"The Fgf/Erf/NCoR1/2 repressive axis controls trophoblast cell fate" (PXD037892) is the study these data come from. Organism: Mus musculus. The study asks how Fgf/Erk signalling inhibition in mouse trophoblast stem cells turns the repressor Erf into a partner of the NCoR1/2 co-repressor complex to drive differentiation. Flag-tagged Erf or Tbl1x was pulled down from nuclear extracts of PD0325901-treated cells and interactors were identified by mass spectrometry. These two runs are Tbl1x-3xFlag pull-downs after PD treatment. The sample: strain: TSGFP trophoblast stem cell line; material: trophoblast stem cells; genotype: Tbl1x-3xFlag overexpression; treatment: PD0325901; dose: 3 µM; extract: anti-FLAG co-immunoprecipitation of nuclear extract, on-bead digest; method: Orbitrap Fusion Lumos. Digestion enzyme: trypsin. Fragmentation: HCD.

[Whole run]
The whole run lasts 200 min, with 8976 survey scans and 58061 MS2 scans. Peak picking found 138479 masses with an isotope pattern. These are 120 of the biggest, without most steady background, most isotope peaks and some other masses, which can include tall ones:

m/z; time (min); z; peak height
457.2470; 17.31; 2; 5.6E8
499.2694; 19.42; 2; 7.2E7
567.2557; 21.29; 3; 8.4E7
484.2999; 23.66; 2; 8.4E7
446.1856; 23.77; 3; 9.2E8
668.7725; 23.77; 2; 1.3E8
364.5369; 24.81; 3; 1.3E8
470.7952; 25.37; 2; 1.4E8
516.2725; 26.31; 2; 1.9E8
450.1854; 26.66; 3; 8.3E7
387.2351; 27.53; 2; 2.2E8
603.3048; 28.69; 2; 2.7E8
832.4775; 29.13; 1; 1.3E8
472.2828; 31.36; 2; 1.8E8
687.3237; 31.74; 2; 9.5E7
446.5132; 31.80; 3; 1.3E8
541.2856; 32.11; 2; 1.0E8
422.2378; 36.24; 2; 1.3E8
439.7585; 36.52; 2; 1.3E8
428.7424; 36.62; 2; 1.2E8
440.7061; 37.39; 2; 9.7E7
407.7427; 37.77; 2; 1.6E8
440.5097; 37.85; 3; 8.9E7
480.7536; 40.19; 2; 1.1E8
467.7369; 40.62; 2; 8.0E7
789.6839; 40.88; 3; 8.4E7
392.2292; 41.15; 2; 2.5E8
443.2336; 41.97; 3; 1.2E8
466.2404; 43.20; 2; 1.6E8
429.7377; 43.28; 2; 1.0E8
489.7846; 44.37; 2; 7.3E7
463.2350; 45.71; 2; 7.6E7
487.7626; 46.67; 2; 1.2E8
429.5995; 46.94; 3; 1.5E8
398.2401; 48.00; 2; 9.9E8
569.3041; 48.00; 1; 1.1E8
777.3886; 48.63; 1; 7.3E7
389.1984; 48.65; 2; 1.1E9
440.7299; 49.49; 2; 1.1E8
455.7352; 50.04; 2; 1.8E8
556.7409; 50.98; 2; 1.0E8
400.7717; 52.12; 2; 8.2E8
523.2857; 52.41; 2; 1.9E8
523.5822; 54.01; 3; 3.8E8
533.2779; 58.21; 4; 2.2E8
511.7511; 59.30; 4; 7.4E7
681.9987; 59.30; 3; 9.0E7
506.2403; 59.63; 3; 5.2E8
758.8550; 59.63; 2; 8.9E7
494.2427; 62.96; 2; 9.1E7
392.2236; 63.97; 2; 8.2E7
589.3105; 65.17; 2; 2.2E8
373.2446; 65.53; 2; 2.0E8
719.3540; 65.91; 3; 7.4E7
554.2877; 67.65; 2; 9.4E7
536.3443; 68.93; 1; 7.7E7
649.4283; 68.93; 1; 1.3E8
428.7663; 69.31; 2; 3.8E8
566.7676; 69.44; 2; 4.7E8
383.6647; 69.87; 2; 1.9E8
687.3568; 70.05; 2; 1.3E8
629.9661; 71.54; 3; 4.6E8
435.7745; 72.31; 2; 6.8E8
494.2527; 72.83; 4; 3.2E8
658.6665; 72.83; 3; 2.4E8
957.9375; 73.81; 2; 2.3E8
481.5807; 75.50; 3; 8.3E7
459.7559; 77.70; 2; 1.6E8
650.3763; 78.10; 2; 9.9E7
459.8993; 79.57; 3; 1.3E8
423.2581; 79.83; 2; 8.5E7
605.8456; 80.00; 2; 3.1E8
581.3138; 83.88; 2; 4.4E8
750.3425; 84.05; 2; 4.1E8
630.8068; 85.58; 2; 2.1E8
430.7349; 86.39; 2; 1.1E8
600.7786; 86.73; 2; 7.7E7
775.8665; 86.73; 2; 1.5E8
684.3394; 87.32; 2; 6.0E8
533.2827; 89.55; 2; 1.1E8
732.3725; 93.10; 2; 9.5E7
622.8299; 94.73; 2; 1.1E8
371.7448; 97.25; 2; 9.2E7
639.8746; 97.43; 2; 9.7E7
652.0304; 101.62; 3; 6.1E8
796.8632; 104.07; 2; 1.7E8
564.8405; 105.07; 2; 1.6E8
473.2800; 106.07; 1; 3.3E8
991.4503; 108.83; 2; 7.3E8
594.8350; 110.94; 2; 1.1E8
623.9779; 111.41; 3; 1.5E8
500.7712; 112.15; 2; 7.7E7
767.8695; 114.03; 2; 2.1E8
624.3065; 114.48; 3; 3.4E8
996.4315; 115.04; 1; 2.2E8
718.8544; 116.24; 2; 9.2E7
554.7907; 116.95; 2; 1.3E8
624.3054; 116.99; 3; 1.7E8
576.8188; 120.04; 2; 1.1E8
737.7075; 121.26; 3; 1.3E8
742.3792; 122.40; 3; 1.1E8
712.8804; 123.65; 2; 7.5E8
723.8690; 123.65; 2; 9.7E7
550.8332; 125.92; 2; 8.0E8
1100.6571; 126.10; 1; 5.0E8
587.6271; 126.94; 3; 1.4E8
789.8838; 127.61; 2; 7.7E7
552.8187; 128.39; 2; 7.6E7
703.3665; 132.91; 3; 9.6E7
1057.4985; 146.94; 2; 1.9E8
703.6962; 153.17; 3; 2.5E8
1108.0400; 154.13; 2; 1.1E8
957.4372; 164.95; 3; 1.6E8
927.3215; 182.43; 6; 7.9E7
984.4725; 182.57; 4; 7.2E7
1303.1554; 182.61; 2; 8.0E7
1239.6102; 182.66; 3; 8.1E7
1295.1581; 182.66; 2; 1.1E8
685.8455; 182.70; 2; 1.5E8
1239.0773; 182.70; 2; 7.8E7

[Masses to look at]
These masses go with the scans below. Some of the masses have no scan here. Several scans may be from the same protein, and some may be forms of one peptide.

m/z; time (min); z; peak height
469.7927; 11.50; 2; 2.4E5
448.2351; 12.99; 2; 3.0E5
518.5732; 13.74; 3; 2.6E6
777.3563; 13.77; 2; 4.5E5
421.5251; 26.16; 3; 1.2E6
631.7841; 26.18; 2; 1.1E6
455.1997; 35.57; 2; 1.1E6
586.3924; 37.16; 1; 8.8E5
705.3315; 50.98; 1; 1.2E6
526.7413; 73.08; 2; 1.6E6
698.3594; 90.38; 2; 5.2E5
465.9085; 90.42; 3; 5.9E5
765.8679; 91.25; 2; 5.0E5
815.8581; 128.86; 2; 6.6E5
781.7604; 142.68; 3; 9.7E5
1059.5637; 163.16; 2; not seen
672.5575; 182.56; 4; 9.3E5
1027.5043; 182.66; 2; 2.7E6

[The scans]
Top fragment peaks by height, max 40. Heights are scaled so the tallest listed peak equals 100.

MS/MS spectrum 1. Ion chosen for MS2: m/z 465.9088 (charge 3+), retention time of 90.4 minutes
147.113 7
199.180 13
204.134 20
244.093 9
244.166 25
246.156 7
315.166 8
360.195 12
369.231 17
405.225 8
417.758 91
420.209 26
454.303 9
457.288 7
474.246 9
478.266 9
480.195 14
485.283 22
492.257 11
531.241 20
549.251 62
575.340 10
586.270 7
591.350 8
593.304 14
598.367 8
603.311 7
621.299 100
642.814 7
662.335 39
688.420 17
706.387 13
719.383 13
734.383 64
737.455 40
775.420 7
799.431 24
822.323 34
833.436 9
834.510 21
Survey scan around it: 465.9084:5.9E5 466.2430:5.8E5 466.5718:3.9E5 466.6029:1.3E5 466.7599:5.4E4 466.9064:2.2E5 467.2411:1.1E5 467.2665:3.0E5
Assignments:
147.113 y1
204.134 y2
315.166 y3-H2O
405.225 b3
420.209 y4
474.246 b4-H2O
492.257 b4
531.241 y5-H2O
549.251 y5
593.304 a5
621.299 b5
662.335 y6
706.387 a6
734.383 b6
775.420 y7
Ranked matches:
  RTFSELIESEGK (confidence 0.99)

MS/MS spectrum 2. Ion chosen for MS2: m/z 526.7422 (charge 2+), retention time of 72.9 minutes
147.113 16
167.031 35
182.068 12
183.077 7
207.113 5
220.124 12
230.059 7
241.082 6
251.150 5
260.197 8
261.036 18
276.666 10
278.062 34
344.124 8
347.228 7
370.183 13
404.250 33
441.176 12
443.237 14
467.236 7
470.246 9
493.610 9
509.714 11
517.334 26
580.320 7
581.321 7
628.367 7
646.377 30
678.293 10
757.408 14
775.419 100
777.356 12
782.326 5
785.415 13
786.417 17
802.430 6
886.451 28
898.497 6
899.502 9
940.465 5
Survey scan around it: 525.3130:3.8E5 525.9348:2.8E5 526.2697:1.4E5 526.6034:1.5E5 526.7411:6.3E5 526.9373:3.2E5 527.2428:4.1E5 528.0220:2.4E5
Assignments:
147.113 y1
260.197 y2
261.036 b2-NH3
278.062 b2
347.228 y3
404.250 y4
443.237 y8-H2O++
517.334 y5
628.367 y6-H2O
646.377 y6
757.408 y7-H2O
775.419 y7
886.451 y8-NH3
Ranked matches:
  C[+45.9877]QEELGSLK (confidence 0.99)

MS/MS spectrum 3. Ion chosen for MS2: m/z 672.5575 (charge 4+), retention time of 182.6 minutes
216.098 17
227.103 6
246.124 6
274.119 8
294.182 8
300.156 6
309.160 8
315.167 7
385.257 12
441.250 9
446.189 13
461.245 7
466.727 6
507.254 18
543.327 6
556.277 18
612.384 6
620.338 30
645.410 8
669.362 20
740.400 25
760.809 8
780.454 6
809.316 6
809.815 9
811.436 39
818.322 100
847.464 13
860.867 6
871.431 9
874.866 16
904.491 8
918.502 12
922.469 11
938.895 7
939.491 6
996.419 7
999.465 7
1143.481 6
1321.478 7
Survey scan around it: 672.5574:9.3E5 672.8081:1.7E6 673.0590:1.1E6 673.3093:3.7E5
Assignments:
216.098 b2
294.182 y2
300.156 internal-AID
315.167 b3
441.250 y3
461.245 y8-H2O++
556.277 y4
669.362 y5
740.400 y6
760.809 b12++
809.316 b13-H2O++
809.815 b13-NH3++
811.436 y7
818.322 b13++
874.866 b14++
922.469 y8-NH3
938.895 b15++
939.491 y8
996.419 b8
1143.481 b9
Ranked matches:
  TNVYDHEHFFDDDLQAAIDFFK (confidence 0.99)

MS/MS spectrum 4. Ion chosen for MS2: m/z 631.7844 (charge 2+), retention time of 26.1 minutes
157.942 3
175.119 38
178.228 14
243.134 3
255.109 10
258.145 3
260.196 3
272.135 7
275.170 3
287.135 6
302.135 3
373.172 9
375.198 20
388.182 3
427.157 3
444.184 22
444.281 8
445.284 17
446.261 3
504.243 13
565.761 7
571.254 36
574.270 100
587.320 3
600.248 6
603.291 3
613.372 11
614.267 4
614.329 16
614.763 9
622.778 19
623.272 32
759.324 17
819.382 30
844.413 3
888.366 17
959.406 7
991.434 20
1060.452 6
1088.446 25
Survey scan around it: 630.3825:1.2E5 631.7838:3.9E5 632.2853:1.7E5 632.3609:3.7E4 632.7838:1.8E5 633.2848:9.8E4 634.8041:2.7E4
Assignments:
175.119 y1
255.109 b2-NH3
272.135 b2
287.135 y2-NH3
302.135 internal-DSV
375.198 y3
427.157 b4-NH3
444.184 b4
504.243 y4
565.761 y10-NH3++
574.270 y10++
622.778 p-H2O++
623.272 p-NH3++
759.324 b7
819.382 y7
888.366 b8
959.406 b9
991.434 y9
1060.452 a10
1088.446 b10
Ranked matches:
  DRGDSVEEAER (confidence 0.99)

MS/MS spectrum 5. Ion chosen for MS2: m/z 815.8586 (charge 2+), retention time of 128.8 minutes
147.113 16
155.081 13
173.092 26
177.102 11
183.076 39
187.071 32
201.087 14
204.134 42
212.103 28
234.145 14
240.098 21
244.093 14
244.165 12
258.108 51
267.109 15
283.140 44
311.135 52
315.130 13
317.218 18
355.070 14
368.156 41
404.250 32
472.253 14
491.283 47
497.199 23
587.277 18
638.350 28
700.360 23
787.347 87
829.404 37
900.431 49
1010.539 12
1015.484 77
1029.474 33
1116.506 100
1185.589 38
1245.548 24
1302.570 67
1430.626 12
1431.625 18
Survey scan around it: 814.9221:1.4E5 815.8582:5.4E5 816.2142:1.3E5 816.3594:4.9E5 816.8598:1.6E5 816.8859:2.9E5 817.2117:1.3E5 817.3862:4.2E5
Assignments:
147.113 y1
173.092 a2
183.076 b2-H2O
187.071 internal-GE
201.087 b2
204.134 y2
240.098 b3-H2O
258.108 b3
311.135 b4-H2O
315.130 internal-GAGE
317.218 y3
368.156 b5-H2O
404.250 y4
491.283 y5
497.199 b6-H2O
638.350 y6
787.347 y7
900.431 y8
1029.474 y9
1116.506 y10
1245.548 y11
1302.570 y12
1430.626 y14
1431.625 y14 13C
Ranked matches:
  EAGAGESEIC[+45.9877]FSSLGK (confidence 0.99)

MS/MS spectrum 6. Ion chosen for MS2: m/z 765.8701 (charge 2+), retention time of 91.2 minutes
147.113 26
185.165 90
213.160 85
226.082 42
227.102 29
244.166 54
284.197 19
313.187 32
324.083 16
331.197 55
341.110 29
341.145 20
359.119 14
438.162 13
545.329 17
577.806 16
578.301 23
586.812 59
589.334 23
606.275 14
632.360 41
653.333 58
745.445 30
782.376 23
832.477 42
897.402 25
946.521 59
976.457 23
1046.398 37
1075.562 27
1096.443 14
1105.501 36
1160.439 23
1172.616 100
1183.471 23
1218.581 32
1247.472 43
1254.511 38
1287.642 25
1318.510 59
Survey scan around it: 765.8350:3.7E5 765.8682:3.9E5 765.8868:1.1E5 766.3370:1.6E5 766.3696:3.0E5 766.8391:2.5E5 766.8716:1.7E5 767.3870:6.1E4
Assignments:
147.113 y1
226.082 b2-H2O
227.102 internal-PE
244.166 y2
313.187 y3-H2O
331.197 y3
341.110 b3-H2O
341.145 internal-PEN
359.119 b3
438.162 b4-H2O
545.329 y5
577.806 y11-H2O++
578.301 y11-NH3++
586.812 y11++
632.360 y6
745.445 y7
832.477 y8
946.521 y9
1075.562 y10
1172.616 y11
1287.642 y12
Ranked matches:
  ENDPENSLSTLSPK (confidence 0.99)

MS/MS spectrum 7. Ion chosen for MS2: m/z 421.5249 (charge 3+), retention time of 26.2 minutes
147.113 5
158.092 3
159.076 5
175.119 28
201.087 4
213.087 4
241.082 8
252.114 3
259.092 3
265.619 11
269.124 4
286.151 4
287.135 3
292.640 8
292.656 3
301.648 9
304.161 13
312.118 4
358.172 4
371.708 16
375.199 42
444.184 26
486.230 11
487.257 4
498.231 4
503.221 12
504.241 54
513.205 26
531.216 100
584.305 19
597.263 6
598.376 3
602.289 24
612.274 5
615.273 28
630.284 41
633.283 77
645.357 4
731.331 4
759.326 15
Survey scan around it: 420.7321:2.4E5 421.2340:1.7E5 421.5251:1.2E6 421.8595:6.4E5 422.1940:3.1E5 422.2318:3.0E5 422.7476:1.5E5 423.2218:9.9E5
Same neutral mass as scan 4, in a different charge state and at about the same time. The peaks in common include scan 4's b4, b7, y1, y3 and y4.
Assignments:
158.092 y1-NH3
175.119 y1
201.087 internal-EA
241.082 internal-EE-H2O
259.092 internal-EE
286.151 y2-H2O
287.135 y2-NH3
304.161 y2
358.172 y3-NH3
375.199 y3
444.184 b4
486.230 y4-H2O
503.221 a5
504.241 y4
513.205 b5-H2O
531.216 b5
602.289 a6
612.274 b6-H2O
615.273 y5-H2O
630.284 b6
633.283 y5
731.331 a7
759.326 b7
Ranked matches:
  DRGDSVEEAER (confidence 0.99)

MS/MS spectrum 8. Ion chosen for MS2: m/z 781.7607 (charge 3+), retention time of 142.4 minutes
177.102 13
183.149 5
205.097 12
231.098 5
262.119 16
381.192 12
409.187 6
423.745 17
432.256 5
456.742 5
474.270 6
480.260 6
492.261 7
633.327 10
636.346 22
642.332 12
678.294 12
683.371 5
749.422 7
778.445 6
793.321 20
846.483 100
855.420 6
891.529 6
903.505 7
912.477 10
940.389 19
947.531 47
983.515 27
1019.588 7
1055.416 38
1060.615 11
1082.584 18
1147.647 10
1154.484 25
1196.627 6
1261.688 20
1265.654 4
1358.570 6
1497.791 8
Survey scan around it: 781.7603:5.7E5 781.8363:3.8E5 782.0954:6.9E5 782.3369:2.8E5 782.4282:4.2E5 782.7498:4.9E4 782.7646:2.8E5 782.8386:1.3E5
Assignments:
177.102 internal-GF-CO
205.097 internal-GF
423.745 y8++
432.256 y4
456.742 b9++
474.270 y9++
492.261 b10++
633.327 b13-H2O++
636.346 y6
642.332 b13++
683.371 b7
846.483 y8
912.477 b9
947.531 y9
983.515 b10
1060.615 y10
1082.584 b11
1147.647 y11
1196.627 b12
1261.688 y12
1265.654 b13-H2O
1497.791 b15
Ranked matches:
  KPGSLEATQAVNSLTPLGFVTGR (confidence 0.99)

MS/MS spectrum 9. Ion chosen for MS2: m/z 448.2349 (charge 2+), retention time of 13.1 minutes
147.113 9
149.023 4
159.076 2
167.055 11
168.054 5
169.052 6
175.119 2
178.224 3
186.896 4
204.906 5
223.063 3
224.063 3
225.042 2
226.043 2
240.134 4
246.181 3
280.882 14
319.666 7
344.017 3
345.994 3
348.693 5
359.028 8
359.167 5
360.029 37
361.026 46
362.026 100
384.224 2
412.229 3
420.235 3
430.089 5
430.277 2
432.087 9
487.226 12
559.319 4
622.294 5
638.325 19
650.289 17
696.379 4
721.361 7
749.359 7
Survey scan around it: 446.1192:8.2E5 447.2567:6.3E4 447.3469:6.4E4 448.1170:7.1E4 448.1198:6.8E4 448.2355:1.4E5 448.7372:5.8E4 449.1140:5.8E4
Assignments:
147.113 y1
246.181 y2
359.167 b3
487.226 b4
622.294 a5
650.289 b5
721.361 a6
749.359 b6
Ranked matches:
  RSDQYVK (confidence 0.95)

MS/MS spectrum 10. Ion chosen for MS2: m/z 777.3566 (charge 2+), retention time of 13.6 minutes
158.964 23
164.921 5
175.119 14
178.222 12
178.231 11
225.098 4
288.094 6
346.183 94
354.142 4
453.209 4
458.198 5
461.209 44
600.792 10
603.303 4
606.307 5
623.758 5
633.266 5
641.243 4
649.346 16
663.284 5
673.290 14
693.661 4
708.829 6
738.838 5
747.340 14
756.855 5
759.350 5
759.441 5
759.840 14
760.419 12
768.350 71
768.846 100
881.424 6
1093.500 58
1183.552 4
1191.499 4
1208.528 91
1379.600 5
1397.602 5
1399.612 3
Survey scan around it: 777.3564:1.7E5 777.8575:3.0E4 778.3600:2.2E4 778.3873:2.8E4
Assignments:
175.119 y1
225.098 b2
346.183 y3
354.142 b3
453.209 b4
461.209 y4
600.792 y11++
673.290 y6
708.829 y13++
768.350 p-H2O++
768.846 p-NH3++
881.424 b8
1093.500 b10
1183.552 y11-NH3
1191.499 b11-NH3
1208.528 b11
1379.600 b13
1399.612 y13-NH3
Ranked matches:
  HSEVSGQRPDDGNR (confidence 0.99)

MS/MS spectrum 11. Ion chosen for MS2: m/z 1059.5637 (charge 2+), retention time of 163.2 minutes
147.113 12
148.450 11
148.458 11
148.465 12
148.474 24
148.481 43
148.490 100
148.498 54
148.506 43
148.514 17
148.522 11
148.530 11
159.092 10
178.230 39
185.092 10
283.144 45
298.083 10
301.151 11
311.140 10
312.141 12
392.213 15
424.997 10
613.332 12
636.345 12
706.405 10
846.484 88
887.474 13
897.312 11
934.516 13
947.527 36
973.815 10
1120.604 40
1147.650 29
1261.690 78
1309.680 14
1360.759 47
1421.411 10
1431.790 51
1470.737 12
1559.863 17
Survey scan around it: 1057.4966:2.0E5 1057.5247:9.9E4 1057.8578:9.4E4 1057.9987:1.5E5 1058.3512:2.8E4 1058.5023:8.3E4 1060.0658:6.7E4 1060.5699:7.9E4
Compared with scan 8, this peptide measures about 225.15 Da lighter. Shared peaks include scan 8's y6, y8, y9, y11 and y12.
Assignments:
301.151 internal-ATQ
636.345 y6
846.484 y8
947.527 y9
1147.650 y11
1261.690 y12
1360.759 y13
1431.790 y14
1559.863 y15
Ranked matches:
  GSLEATQAVNSLTPLGFVTGR (confidence 0.90)

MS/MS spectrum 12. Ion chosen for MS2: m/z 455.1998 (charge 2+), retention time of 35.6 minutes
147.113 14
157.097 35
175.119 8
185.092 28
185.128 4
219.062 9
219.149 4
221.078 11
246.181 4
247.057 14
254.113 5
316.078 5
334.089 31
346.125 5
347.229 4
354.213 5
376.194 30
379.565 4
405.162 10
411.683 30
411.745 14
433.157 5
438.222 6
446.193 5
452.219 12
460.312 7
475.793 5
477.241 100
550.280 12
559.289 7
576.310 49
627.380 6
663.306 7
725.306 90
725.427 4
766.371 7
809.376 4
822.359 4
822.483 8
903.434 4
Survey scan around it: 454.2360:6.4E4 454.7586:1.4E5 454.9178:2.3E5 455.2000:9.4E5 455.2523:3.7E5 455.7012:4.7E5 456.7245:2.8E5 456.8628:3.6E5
Assignments:
157.097 a2
175.119 y1
185.092 b2
219.062 internal-PC[+45.9877]-CO
247.057 internal-PC[+45.9877]
316.078 b3-H2O
334.089 b3
346.125 internal-PC[+45.9877]V
376.194 y4
405.162 a4
411.683 y8++
433.157 b4
446.193 p-H2O++
477.241 y5
559.289 y6-NH3
576.310 y6
725.306 y7
822.359 y8
Ranked matches:
  SPC[+45.9877]VTGSGR (confidence 0.99)

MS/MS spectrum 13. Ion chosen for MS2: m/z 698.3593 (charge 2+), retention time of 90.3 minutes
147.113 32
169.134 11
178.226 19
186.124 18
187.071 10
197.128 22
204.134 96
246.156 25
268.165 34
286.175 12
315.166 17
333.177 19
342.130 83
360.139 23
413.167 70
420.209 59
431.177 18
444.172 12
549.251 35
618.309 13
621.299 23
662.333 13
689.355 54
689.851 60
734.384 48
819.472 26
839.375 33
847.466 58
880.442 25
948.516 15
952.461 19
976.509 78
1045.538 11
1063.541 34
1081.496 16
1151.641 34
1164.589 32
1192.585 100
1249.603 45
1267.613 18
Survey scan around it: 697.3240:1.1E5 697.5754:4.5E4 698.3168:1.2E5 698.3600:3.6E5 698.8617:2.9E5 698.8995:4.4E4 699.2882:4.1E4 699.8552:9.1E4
Same neutral mass as scan 1, in a different charge state and at about the same time. Shared peaks include that scan's b5, b6, y1, y2, y4, y5 and y6.
Assignments:
147.113 y1
186.124 y2-H2O
187.071 internal-EG
204.134 y2
315.166 y3-H2O
333.177 y3
420.209 y4
549.251 y5
621.299 b5
662.333 y6
689.355 p-H2O++
689.851 p-NH3++
734.384 b6
819.472 a7
847.466 b7
948.516 a8
976.509 b8
1045.538 b9-H2O
1063.541 b9
1164.589 a10
1192.585 b10
1249.603 b11
Ranked matches:
  RTFSELIESEGK (confidence 0.99)

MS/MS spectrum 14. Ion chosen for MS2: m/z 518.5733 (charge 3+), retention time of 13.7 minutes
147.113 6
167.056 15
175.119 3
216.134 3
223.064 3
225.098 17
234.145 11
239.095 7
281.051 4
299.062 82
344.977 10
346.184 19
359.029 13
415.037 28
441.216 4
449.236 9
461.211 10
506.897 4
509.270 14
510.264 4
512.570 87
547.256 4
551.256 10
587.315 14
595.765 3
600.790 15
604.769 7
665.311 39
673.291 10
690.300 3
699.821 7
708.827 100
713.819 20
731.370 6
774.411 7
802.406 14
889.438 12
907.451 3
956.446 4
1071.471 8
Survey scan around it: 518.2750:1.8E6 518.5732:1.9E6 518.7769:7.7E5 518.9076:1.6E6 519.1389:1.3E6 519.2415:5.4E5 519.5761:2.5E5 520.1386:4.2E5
The same neutral mass as scan 10, at another charge and at about the same time. The peaks in common include scan 10's b2, y1, y3, y4, y6, y11++ and y13++.
Assignments:
175.119 y1
225.098 b2
346.184 y3
441.216 b8++
461.211 y4
512.570 p-H2O+++
547.256 b10++
551.256 y10++
595.765 b11-H2O++
600.790 y11++
604.769 b11++
665.311 y12++
673.291 y6
690.300 b13++
699.821 y13-H2O++
708.827 y13++
Ranked matches:
  HSEVSGQRPDDGNR (confidence 0.99)

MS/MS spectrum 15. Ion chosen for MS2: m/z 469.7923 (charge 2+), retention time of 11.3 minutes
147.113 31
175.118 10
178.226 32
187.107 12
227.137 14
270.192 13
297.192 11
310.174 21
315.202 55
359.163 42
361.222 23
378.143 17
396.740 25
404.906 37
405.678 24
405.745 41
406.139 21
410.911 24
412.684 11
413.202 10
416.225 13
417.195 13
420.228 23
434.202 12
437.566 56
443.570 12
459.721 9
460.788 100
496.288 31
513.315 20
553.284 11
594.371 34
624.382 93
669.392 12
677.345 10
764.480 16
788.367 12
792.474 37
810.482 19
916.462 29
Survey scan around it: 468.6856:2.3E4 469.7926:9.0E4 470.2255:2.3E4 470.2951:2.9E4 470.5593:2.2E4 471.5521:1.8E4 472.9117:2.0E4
Assignments:
147.113 y1
270.192 b2
297.192 y3-H2O
315.202 y3
361.222 b6++
396.740 b7++
460.788 p-H2O++
496.288 b4
624.382 b5
669.392 y6
764.480 a7
792.474 b7
Ranked matches:
  RIPEKPAK (confidence 0.98)

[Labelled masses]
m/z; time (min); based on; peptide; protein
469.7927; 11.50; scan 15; RIPEKPAK; Ice1
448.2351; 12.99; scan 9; RSDQYVK; Ice1
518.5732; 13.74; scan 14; HSEVSGQRPDDGNR; Ice1
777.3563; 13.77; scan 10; HSEVSGQRPDDGNR; Ice1
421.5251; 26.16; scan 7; DRGDSVEEAER; Ice1
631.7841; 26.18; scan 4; DRGDSVEEAER; Ice1
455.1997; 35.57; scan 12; SPC[+45.9877]VTGSGR; Ice1
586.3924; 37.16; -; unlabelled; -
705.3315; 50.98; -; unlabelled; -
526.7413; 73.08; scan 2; C[+45.9877]QEELGSLK; Ice1
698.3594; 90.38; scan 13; RTFSELIESEGK; Ice1
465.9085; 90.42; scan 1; RTFSELIESEGK; Ice1
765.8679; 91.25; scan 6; ENDPENSLSTLSPK; Ice1
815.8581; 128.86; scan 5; EAGAGESEIC[+45.9877]FSSLGK; Ice1
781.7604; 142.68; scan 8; KPGSLEATQAVNSLTPLGFVTGR; Ice1
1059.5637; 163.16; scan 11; GSLEATQAVNSLTPLGFVTGR; Ice1
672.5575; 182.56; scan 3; TNVYDHEHFFDDDLQAAIDFFK; Ice1
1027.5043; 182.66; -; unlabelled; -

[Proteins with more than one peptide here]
- Scans 1, 2, 3, 4, 5, 6, 7, 8, 9, 10, 11, 12, 13, 14 and 15: 12 peptides of Little elongation complex subunit 1 (Ice1, E9Q286). These scans cover residues 87-95, 227-234, 302-337, 408-437, 464-474, 512-539, 566-574 and 665-678 of its 2241 residues.